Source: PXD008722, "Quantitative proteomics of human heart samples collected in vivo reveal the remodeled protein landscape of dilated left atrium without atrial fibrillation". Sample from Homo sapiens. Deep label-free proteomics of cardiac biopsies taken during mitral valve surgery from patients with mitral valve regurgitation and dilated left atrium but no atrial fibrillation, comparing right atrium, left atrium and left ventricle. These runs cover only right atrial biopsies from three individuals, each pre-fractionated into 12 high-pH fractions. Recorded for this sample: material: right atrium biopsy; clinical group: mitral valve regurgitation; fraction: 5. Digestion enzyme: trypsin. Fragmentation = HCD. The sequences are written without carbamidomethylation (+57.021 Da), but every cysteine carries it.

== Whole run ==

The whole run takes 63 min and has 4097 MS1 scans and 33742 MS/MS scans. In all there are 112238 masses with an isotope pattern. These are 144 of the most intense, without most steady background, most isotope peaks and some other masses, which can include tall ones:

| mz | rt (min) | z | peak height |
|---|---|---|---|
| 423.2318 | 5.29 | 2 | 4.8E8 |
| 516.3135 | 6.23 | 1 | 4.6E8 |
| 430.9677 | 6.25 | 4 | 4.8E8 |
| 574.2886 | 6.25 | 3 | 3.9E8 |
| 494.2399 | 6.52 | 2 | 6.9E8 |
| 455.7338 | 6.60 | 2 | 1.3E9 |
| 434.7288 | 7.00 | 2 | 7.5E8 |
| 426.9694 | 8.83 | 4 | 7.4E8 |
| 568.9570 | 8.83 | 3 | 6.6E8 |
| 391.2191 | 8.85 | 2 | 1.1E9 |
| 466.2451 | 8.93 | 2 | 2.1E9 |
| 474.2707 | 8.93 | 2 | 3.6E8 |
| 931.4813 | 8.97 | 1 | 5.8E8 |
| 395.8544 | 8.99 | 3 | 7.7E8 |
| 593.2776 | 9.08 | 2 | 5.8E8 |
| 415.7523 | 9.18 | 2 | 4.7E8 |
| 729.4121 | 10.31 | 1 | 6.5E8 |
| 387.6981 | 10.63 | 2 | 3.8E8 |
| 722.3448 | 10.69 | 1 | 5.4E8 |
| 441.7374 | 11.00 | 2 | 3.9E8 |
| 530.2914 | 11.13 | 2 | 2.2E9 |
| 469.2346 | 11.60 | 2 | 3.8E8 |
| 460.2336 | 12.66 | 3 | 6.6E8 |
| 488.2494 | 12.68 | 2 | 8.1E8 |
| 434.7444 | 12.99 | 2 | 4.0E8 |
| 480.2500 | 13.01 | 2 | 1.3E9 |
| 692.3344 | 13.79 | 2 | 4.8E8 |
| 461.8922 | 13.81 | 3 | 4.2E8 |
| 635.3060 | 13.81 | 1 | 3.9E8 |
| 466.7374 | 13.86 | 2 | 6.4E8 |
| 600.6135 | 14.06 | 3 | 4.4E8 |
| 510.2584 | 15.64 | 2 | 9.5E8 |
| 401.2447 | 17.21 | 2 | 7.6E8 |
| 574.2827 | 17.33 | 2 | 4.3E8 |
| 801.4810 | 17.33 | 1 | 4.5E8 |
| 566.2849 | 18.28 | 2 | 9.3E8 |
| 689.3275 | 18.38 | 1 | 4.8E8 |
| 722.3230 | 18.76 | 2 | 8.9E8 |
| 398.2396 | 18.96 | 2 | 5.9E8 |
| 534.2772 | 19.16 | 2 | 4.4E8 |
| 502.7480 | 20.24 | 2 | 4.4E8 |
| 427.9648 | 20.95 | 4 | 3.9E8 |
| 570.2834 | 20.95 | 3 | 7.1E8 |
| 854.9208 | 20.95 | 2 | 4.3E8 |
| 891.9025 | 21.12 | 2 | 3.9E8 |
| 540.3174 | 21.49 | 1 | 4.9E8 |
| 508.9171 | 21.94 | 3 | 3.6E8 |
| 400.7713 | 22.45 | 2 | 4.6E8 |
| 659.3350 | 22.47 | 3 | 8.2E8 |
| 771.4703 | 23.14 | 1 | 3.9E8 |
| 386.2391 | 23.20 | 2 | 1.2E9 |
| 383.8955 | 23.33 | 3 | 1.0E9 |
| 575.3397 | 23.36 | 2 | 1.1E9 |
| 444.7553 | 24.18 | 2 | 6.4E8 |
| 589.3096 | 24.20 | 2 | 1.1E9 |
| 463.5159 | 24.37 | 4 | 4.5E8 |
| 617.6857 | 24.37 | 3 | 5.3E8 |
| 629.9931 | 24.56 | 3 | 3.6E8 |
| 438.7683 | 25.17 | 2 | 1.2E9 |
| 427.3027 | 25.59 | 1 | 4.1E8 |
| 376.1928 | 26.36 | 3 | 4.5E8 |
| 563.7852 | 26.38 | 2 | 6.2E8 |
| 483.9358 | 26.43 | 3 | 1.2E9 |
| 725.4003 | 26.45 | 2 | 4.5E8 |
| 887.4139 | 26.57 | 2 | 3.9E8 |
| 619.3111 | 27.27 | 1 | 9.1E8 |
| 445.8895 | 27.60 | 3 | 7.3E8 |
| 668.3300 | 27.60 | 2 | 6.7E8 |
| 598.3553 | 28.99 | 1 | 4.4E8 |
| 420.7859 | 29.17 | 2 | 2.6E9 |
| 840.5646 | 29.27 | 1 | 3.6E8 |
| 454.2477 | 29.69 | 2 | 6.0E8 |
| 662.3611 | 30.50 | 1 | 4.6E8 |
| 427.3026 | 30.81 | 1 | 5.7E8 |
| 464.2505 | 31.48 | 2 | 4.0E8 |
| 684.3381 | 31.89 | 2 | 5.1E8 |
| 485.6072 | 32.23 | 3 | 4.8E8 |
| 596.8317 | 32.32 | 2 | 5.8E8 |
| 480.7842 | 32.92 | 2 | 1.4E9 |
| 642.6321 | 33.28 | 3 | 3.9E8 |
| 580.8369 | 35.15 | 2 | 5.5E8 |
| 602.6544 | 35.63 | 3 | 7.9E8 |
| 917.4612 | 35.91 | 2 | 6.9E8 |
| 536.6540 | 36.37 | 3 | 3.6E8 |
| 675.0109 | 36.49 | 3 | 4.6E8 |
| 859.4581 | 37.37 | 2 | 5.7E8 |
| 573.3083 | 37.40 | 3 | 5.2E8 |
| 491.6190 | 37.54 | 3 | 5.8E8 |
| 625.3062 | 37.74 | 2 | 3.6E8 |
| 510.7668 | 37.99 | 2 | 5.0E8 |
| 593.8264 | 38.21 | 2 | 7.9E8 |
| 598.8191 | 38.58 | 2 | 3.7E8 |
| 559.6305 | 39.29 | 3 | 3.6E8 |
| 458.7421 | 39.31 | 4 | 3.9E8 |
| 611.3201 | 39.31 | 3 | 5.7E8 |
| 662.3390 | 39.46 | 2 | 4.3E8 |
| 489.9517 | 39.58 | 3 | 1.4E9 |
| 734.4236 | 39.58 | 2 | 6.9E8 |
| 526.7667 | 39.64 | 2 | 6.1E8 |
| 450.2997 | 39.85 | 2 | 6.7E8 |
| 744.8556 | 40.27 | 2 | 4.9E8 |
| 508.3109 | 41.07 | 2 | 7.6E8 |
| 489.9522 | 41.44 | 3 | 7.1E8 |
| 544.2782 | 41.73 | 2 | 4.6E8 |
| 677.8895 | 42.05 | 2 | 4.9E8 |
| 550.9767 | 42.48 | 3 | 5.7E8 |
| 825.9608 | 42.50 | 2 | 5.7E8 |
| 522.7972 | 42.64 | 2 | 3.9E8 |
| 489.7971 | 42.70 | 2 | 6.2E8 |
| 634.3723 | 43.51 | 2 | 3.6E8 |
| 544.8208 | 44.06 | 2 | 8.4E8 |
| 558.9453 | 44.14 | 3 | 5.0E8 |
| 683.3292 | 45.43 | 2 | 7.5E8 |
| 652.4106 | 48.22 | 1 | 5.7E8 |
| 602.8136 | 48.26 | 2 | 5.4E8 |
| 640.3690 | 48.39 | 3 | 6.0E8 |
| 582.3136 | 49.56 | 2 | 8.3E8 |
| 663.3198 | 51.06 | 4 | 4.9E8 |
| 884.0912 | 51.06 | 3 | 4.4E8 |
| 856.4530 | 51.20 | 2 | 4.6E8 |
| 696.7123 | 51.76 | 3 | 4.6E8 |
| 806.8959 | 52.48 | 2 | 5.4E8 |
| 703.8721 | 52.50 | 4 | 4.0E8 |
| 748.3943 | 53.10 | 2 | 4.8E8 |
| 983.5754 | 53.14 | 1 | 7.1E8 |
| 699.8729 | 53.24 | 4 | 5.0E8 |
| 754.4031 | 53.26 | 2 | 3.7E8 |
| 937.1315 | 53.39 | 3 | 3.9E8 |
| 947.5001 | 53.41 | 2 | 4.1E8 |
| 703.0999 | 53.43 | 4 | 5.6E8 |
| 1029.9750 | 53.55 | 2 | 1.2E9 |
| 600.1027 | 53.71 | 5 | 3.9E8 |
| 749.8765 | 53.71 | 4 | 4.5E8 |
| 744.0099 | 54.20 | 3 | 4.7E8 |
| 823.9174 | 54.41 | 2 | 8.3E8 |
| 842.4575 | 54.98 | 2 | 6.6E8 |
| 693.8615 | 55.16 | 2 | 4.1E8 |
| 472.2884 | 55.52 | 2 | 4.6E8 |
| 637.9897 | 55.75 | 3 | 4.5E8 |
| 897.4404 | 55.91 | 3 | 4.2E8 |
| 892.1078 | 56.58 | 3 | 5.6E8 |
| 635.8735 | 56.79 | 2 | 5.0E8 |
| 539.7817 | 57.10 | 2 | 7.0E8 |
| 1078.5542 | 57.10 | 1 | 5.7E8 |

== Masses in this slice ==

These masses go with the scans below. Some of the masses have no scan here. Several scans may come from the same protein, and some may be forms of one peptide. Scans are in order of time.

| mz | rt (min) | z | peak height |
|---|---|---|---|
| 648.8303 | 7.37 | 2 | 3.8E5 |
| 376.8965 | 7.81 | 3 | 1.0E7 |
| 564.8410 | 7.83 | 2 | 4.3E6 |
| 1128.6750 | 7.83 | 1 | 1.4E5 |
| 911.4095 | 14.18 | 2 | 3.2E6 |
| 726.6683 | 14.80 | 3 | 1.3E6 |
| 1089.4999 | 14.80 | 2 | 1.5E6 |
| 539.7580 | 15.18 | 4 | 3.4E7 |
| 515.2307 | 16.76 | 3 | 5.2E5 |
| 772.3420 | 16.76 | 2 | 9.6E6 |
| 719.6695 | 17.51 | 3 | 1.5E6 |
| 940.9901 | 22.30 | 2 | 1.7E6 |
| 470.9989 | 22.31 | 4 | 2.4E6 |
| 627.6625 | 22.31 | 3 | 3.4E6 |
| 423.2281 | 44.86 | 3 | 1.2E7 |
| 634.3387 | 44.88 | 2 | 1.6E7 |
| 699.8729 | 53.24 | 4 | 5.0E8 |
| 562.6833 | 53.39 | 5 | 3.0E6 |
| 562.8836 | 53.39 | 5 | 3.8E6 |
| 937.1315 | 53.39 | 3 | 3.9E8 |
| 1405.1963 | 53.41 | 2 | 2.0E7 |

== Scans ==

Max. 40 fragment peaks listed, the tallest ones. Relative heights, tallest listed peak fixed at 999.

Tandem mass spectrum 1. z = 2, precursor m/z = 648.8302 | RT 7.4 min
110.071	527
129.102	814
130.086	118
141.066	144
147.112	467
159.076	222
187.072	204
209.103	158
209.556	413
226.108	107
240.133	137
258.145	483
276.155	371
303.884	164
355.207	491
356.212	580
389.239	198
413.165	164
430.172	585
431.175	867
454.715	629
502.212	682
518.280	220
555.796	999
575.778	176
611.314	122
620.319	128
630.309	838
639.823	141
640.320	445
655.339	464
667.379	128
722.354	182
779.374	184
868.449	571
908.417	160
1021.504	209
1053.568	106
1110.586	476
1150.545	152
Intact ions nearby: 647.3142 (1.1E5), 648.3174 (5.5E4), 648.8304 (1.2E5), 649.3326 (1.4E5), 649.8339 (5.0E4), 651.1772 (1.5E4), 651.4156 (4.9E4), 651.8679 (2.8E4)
Matched peaks:
147.112 → y1
276.155 → y2
389.239 → y3
518.280 → y4
655.339 → y5
868.449 → y7
1053.568 → y9
1110.586 → y10
555.796 → y10 2+
620.319 → y11 2+
187.072 → b2
779.374 → b8
908.417 → b9
454.715 → b9 2+
1021.504 → b10
1150.545 → b11
575.778 → b11 2+
129.102 → y1-H2O
130.086 → y1-NH3
258.145 → y2-H2O
611.314 → y11-H2O 2+
159.076 → a2
639.823 → precursor-H2O 2+
640.320 → precursor-NH3 2+
110.071 → imm(H)
Match: GEGGKNVHELEK
Estimated confidence: 0.99
Runners-up: none
Source protein: Myosin-6 (MYH6, P13533)

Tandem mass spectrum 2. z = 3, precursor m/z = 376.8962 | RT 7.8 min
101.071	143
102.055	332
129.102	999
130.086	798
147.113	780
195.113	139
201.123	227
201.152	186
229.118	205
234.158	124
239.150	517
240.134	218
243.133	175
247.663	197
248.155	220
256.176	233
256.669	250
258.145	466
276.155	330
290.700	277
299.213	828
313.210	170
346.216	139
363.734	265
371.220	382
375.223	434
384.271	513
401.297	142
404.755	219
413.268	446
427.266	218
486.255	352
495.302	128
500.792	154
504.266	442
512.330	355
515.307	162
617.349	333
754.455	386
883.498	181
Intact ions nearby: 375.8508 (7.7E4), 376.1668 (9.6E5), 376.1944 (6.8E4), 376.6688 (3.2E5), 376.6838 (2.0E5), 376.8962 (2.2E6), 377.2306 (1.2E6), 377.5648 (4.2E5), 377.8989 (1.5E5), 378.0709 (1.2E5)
Matched peaks:
147.113 → y1
276.155 → y2
375.223 → y3
504.266 → y4
617.349 → y5
515.307 → y8 2+
256.176 → b2
384.271 → b3
512.330 → b4
256.669 → b4 2+
313.210 → b5 2+
754.455 → b6
427.266 → b7 2+
129.102 → y1-H2O
130.086 → y1-NH3
258.145 → y2-H2O
486.255 → y4-H2O
239.150 → b2-NH3
495.302 → b4-NH3
247.663 → b4-H2O 2+
248.155 → b4-NH3 2+
371.220 → precursor-NH3 3+
201.123 → int(EV-CO)
229.118 → int(EV)
243.133 → int(LE)
101.071 → imm(Q)
102.055 → imm(E)
Match: VRKQLEVEK
Estimated confidence: 0.99
Runners-up: none
Source protein: Myosin-6 (MYH6, P13533)

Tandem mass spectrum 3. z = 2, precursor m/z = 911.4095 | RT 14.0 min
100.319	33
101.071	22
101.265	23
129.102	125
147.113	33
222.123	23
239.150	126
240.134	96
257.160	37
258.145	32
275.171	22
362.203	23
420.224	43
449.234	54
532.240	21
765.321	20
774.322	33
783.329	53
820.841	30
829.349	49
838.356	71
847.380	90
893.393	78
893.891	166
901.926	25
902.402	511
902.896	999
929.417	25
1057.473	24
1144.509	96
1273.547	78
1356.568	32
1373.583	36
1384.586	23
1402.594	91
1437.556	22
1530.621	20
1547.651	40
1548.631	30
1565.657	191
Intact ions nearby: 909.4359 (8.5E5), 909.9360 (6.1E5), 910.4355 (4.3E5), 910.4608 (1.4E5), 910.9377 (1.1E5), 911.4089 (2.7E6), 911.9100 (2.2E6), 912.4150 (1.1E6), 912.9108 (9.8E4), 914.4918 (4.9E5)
Matched peaks:
147.113 → y1
275.171 → y2
362.203 → y3
449.234 → y4
929.417 → y8
1057.473 → y9
1144.509 → y10
1273.547 → y11
1402.594 → y12
1565.657 → y13
783.329 → y13 2+
847.380 → y14 2+
257.160 → b2
420.224 → b3
893.393 → b7
1373.583 → b11
1547.651 → b13
774.322 → b13 2+
838.356 → b14 2+
129.102 → y1-H2O
258.145 → y2-NH3
1384.586 → y12-H2O
1548.631 → y13-NH3
239.150 → b2-H2O
240.134 → b2-NH3
532.240 → b4-NH3
1530.621 → b13-NH3
765.321 → b13-H2O 2+
829.349 → b14-H2O 2+
101.071 → a1
902.402 → precursor-H2O 2+
902.896 → precursor-NH3 2+
Match: QKYEESQSELESSQK with a sodium ion in place of a proton (+21.982 Da); the site is not settled
Estimated confidence: 0.90
Runners-up: none
Source protein: Myosin-6 (MYH6, P13533) (or a close relative)

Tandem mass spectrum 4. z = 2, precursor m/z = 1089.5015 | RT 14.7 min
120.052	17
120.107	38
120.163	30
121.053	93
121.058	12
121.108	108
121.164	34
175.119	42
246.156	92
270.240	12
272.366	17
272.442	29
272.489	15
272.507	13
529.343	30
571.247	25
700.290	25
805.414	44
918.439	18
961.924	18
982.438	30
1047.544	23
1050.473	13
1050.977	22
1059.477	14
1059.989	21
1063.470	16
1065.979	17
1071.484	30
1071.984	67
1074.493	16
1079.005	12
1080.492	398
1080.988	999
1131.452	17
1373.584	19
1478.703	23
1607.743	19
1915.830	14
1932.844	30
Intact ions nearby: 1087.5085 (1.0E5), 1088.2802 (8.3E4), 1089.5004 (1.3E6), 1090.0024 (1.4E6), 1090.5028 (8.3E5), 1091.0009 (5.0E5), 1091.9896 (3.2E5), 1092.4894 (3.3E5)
Matched peaks:
175.119 → y1
246.156 → y2
805.414 → y7
1047.544 → y9
1478.703 → y13
1607.743 → y14
571.247 → b4
700.290 → b5
1131.452 → b9
1373.584 → b11
1932.844 → b16
1915.830 → b16-NH3
1080.492 → precursor-H2O 2+
1080.988 → precursor-NH3 2+
Match: QKYEESQSELESSQKEAR and a sodium ion in place of a proton (+21.982 Da), position not fixed by the fragments
Estimated confidence: 0.40
Runners-up: none
Source protein: Myosin-6 (MYH6, P13533) (or a close relative), if the peptide is right

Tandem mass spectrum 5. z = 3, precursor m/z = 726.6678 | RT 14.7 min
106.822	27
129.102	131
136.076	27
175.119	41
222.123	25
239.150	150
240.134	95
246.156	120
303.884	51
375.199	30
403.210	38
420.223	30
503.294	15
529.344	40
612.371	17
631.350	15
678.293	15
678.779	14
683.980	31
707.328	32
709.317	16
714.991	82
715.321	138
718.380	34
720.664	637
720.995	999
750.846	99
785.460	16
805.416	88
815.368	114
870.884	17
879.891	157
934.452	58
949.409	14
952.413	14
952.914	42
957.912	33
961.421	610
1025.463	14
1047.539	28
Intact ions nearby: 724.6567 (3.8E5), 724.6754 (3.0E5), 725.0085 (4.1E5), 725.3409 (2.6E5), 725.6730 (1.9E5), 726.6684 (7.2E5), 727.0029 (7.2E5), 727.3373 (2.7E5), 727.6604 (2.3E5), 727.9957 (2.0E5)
Relative to scan 3, the neutral mass is about 356.18 Da heavier. The peaks in common include scan 3's b3. Shifted by that mass, divided by the ion's charge: that scan's y1 to 503.294 (y4 here), y2 to 631.350 (y5 here), y3 to 718.380 (y6 here), y4 to 805.416 (y7 here), y13 2+ to 961.421 (y16 2+ here).
Matched peaks:
175.119 → y1
246.156 → y2
375.199 → y3
503.294 → y4
631.350 → y5
718.380 → y6
805.416 → y7
403.210 → y7 2+
934.452 → y8
1047.539 → y9
707.328 → y12 2+
750.846 → y13 2+
815.368 → y14 2+
879.891 → y15 2+
961.421 → y16 2+
1025.463 → y17 2+
683.980 → y17 3+
420.223 → b3
870.884 → y15-H2O 2+
952.413 → y16-H2O 2+
952.914 → y16-NH3 2+
239.150 → b2-H2O
240.134 → b2-NH3
678.293 → b11-H2O 2+
678.779 → b11-NH3 2+
957.912 → b16-H2O 2+
720.664 → precursor-H2O 3+
720.995 → precursor-NH3 3+
136.076 → imm(Y)
Match: QKYEESQSELESSQKEAR with a sodium ion in place of a proton (+21.982 Da); the site is not settled
Estimated confidence: 0.90
Runners-up: none
Source protein: Myosin-6 (MYH6, P13533) (or a close relative)

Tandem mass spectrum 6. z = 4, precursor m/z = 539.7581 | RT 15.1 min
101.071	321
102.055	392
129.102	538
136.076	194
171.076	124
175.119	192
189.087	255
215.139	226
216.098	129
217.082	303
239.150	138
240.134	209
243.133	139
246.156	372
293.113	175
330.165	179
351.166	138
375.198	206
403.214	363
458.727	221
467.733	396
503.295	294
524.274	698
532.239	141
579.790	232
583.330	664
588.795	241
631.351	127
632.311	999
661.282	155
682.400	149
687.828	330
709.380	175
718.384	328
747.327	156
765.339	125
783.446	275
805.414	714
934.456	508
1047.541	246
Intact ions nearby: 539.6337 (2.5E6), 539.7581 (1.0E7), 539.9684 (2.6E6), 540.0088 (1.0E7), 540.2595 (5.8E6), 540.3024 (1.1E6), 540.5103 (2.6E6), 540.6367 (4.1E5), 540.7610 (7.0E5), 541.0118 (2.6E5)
Relative to scan 5, the neutral mass is about 21.98 Da lighter. Shared peaks include scan 5's y3, y4, y5, y6, y7, y7 2+, y8 and y9.
Matched peaks:
175.119 → y1
246.156 → y2
375.198 → y3
503.295 → y4
631.351 → y5
718.384 → y6
240.134 → y6 3+
805.414 → y7
403.214 → y7 2+
934.456 → y8
467.733 → y8 2+
1047.541 → y9
524.274 → y9 2+
588.795 → y10 2+
632.311 → y11 2+
765.339 → b6
458.727 → y8-H2O 2+
579.790 → y10-H2O 2+
687.828 → y12-NH3 2+
239.150 → b2-H2O
532.239 → b4-NH3
661.282 → b5-NH3
747.327 → b6-H2O
101.071 → a1
189.087 → int(ES-CO)
215.139 → int(EL-CO)
216.098 → int(SQ)
217.082 → int(ES)
243.133 → int(EL)
293.113 → int(YE)
330.165 → int(SEL)
102.055 → imm(E)
136.076 → imm(Y)
Match: QKYEESQSELESSQKEAR
Estimated confidence: 0.99
Runners-up: none
Source protein: Myosin-6 (MYH6, P13533) (or a close relative)

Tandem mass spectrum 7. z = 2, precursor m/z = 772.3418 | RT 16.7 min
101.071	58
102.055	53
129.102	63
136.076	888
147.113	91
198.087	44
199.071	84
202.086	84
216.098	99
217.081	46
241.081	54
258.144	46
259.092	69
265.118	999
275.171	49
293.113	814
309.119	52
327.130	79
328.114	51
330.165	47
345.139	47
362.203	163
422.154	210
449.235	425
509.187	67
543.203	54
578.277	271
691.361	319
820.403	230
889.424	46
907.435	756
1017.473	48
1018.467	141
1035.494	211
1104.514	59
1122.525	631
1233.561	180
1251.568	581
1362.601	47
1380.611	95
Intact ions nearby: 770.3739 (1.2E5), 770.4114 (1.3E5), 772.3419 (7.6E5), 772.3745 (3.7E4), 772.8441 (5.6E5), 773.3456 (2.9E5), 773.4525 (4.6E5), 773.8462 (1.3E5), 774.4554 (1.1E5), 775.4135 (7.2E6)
Compared with scan 3, this peptide measures about 278.14 Da lighter. Shared peaks include that scan's y1, y2, y3 and y4.
Matched peaks:
147.113 → y1
275.171 → y2
362.203 → y3
449.235 → y4
578.277 → y5
691.361 → y6
820.403 → y7
907.435 → y8
1035.494 → y9
1122.525 → y10
1251.568 → y11
1380.611 → y12
293.113 → b2
422.154 → b3
509.187 → b4
129.102 → y1-H2O
258.144 → y2-NH3
889.424 → y8-H2O
1018.467 → y9-NH3
1104.514 → y10-H2O
1233.561 → y11-H2O
1362.601 → y12-H2O
265.118 → a2
198.087 → int(SQ-H2O)
199.071 → int(ES-H2O)
216.098 → int(SQ)
217.081 → int(ES)
241.081 → int(EE-H2O)
259.092 → int(EE)
327.130 → int(ESQ-H2O)
330.165 → int(SEL)
345.139 → int(ESQ)
101.071 → imm(Q)
102.055 → imm(E)
136.076 → imm(Y)
Match: YEESQSELESSQK
Estimated confidence: 0.99
Runners-up: none
Source protein: Myosin-6 (MYH6, P13533) (or a close relative)

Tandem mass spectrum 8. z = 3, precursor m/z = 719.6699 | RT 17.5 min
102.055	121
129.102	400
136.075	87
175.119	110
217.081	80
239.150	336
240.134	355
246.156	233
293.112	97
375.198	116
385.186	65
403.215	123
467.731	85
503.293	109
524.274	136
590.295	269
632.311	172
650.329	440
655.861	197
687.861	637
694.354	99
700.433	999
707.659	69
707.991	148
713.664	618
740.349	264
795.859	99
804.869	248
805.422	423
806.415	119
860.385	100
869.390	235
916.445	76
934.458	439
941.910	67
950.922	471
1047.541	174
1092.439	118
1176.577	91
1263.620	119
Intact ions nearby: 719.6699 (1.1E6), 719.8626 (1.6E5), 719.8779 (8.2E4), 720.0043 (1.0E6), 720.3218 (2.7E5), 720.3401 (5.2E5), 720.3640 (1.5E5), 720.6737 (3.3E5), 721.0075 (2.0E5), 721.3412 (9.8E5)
Compared with scan 6, the neutral mass is about 0.98 Da heavier. The peaks in common include that scan's y4, y7, y7 2+, y8, y8 2+, y9, y9 2+ and y11 2+.
Matched peaks:
175.119 → y1
246.156 → y2
375.198 → y3
503.293 → y4
805.422 → y7
403.215 → y7 2+
934.458 → y8
467.731 → y8 2+
1047.541 → y9
524.274 → y9 2+
1176.577 → y10
1263.620 → y11
632.311 → y11 2+
740.349 → y13 2+
804.869 → y14 2+
869.390 → y15 2+
950.922 → y16 2+
916.445 → y8-H2O
795.859 → y14-H2O 2+
860.385 → y15-H2O 2+
941.910 → y16-H2O 2+
239.150 → b2-H2O
240.134 → b2-NH3
1092.439 → b9-H2O
713.664 → precursor-H2O 3+
217.081 → int(ES)
293.112 → int(YE)
102.055 → imm(E)
136.075 → imm(Y)
Match: QKYEESQ(+0.98)SELESSQKEAR
Estimated confidence: 0.98
Runners-up: none
Source protein: Myosin-6 (MYH6, P13533) (or a close relative)

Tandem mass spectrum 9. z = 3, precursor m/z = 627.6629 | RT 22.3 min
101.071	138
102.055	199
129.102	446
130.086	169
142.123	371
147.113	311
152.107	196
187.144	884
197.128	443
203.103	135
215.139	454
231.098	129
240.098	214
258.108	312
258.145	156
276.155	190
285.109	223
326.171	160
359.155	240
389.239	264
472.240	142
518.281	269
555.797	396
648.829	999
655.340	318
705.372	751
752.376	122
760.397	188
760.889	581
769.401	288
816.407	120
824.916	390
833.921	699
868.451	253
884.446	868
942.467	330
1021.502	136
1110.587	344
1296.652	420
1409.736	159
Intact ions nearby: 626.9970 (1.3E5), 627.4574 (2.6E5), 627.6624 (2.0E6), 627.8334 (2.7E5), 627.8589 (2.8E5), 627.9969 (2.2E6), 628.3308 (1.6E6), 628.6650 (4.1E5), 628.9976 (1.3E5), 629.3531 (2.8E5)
Compared with scan 1, this peptide measures about 584.32 Da heavier. Recurring here: that scan's y1, y2, y3, y4, y5, y7, y10 and y10 2+.
Matched peaks:
147.113 → y1
276.155 → y2
389.239 → y3
518.281 → y4
655.340 → y5
868.451 → y7
1110.587 → y10
555.797 → y10 2+
1296.652 → y12
648.829 → y12 2+
1409.736 → y13
705.372 → y13 2+
769.401 → y14 2+
833.921 → y15 2+
884.446 → y16 2+
215.139 → b2
472.240 → b4
129.102 → y1-H2O
130.086 → y1-NH3
258.145 → y2-H2O
760.397 → y14-H2O 2+
760.889 → y14-NH3 2+
824.916 → y15-H2O 2+
197.128 → b2-H2O
326.171 → b3-H2O
187.144 → a2
203.103 → int(TE-CO)
231.098 → int(TE)
240.098 → int(EQ-H2O)
258.108 → int(EQ)
359.155 → int(TEQ)
101.071 → imm(Q)
102.055 → imm(E)
Match: LTEQLGEGGKNVHELEK
Estimated confidence: 0.99
Runners-up: none
Source protein: Myosin-6 (MYH6, P13533)

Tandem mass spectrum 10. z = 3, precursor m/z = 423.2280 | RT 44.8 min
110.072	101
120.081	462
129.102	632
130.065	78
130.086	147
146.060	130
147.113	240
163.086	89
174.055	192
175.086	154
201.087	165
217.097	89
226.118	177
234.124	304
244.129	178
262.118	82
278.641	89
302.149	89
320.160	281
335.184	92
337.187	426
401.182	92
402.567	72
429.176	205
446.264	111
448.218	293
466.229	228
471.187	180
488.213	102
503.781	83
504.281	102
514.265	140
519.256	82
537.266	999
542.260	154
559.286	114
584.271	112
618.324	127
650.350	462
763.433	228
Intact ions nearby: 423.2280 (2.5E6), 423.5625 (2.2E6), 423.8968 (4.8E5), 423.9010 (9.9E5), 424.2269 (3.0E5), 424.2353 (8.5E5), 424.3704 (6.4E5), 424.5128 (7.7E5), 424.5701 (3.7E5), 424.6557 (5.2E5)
Matched peaks:
147.113 → y1
337.187 → y2
466.229 → y3
537.266 → y4
650.350 → y5
763.433 → y6
446.264 → y7 2+
503.781 → y8 2+
262.118 → b2
618.324 → b5
129.102 → y1-H2O
130.086 → y1-NH3
320.160 → y2-NH3
448.218 → y3-H2O
519.256 → y4-H2O
488.213 → b4-NH3
234.124 → a2
201.087 → int(AE)
244.129 → int(DK)
504.281 → int(FDKI)
120.081 → imm(F)
Match: NFDKILAEW(+3.99)K
Estimated confidence: 0.90
Runners-up: none
Source protein: Myosin-6 (MYH6, P13533) (or a close relative)

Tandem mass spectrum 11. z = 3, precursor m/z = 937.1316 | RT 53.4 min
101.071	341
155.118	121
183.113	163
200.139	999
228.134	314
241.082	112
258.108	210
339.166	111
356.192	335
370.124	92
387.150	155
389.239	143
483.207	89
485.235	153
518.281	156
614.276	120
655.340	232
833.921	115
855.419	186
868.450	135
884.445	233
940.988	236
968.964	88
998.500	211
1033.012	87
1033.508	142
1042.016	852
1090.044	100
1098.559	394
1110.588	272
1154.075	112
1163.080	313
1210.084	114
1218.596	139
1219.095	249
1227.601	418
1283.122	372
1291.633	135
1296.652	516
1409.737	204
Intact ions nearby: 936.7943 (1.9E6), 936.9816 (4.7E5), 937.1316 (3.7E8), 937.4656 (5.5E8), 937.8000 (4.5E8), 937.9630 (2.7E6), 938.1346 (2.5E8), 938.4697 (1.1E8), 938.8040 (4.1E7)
Relative to scan 9, this peptide measures about 928.41 Da heavier. The peaks in common include scan 9's y4, y5, y7, y10, y12, y13, y15 2+ and y16 2+.
Matched peaks:
389.239 → y3
518.281 → y4
655.340 → y5
868.450 → y7
1110.588 → y10
1296.652 → y12
1409.737 → y13
833.921 → y15 2+
884.445 → y16 2+
940.988 → y17 2+
998.500 → y18 2+
1042.016 → y19 2+
1098.559 → y20 2+
1163.080 → y21 2+
1227.601 → y22 2+
1291.633 → y23 2+
228.134 → b2
356.192 → b3
485.235 → b4
614.276 → b5
1033.012 → y19-H2O 2+
1033.508 → y19-NH3 2+
1090.044 → y20-NH3 2+
1154.075 → y21-H2O 2+
1218.596 → y22-H2O 2+
1219.095 → y22-NH3 2+
1283.122 → y23-NH3 2+
339.166 → b3-NH3
200.139 → a2
258.108 → int(QE)
387.150 → int(QEE)
101.071 → imm(Q)
Match: NLQEEISDLTEQLGEGGKNVHELEK
Estimated confidence: 0.99
Runners-up: none
Source protein: Myosin-6 (MYH6, P13533)

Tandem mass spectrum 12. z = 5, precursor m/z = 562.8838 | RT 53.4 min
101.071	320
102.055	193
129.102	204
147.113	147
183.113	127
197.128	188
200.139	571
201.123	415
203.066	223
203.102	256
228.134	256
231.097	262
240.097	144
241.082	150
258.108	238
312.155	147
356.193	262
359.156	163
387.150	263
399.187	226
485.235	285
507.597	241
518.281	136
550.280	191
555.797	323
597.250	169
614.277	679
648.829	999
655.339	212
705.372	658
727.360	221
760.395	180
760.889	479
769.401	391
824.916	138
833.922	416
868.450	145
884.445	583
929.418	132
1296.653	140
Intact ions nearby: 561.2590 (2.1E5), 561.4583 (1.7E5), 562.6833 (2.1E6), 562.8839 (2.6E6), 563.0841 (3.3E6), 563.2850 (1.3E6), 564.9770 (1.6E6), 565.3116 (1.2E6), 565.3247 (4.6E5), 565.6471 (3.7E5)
Matched peaks:
147.113 → y1
518.281 → y4
655.339 → y5
868.450 → y7
555.797 → y10 2+
1296.653 → y12
648.829 → y12 2+
705.372 → y13 2+
769.401 → y14 2+
833.922 → y15 2+
884.445 → y16 2+
228.134 → b2
356.193 → b3
485.235 → b4
614.277 → b5
727.360 → b6
929.418 → b8
129.102 → y1-H2O
760.395 → y14-H2O 2+
760.889 → y14-NH3 2+
824.916 → y15-H2O 2+
597.250 → b5-NH3
200.139 → a2
183.113 → int(IS-H2O)
201.123 → int(IS)
203.066 → int(SD)
203.102 → int(TE-CO)
231.097 → int(TE)
240.097 → int(QE-H2O)
258.108 → int(QE)
359.156 → int(TEQ)
387.150 → int(QEE)
101.071 → imm(Q)
102.055 → imm(E)
Match: NLQEEISDLTEQLGEGGKNVHELEK at M+1
Estimated confidence: 0.99
Runners-up: none
Source protein: Myosin-6 (MYH6, P13533)

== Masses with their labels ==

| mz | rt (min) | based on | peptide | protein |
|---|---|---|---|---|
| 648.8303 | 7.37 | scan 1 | GEGGKNVHELEK | MYH6 |
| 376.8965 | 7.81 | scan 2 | VRKQLEVEK | MYH6 |
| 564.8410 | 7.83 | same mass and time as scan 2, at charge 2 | VRKQLEVEK | MYH6 |
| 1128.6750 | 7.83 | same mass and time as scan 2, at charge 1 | VRKQLEVEK | MYH6 |
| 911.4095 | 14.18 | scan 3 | QKYEESQSELESSQK with a sodium ion in place of a proton (+21.982 Da) (unlocalised) | MYH6 (or a close relative) |
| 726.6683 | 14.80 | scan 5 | QKYEESQSELESSQKEAR and a sodium ion in place of a proton (+21.982 Da), position not fixed by the fragments | MYH6 (or a close relative) |
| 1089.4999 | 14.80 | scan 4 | QKYEESQSELESSQKEAR with a sodium ion in place of a proton (+21.982 Da) (unlocalised) (only a guess) | MYH6 (or a close relative), if the peptide is right |
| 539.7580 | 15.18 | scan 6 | QKYEESQSELESSQKEAR | MYH6 (or a close relative) |
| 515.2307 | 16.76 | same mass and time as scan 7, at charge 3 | YEESQSELESSQK | MYH6 (or a close relative) |
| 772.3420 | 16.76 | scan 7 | YEESQSELESSQK | MYH6 (or a close relative) |
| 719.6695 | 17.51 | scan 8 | QKYEESQ(+0.98)SELESSQKEAR | MYH6 (or a close relative) |
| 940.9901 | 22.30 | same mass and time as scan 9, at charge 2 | LTEQLGEGGKNVHELEK | MYH6 |
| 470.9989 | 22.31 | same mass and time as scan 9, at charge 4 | LTEQLGEGGKNVHELEK | MYH6 |
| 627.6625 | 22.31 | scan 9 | LTEQLGEGGKNVHELEK | MYH6 |
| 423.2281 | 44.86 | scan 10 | NFDKILAEW(+3.99)K | MYH6 (or a close relative) |
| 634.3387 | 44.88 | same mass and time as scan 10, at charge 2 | NFDKILAEW(+3.99)K | MYH6 (or a close relative) |
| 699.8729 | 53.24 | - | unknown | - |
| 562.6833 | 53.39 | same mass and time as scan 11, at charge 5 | NLQEEISDLTEQLGEGGKNVHELEK | MYH6 |
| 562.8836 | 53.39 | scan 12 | NLQEEISDLTEQLGEGGKNVHELEK at M+1 | MYH6 |
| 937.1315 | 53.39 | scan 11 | NLQEEISDLTEQLGEGGKNVHELEK | MYH6 |
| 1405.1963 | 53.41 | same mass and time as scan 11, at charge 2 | NLQEEISDLTEQLGEGGKNVHELEK | MYH6 |

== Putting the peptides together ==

- Scans 1, 2, 3, 5, 6, 7, 8, 9, 10, 11 and 12: 8 peptides of Myosin-6 (MYH6, P13533). These scans cover residues 1450-1477 and 1506-1539 of its 1939 residues. 4 of the peptides could also come from a close relative. Scan 4 may belong here too.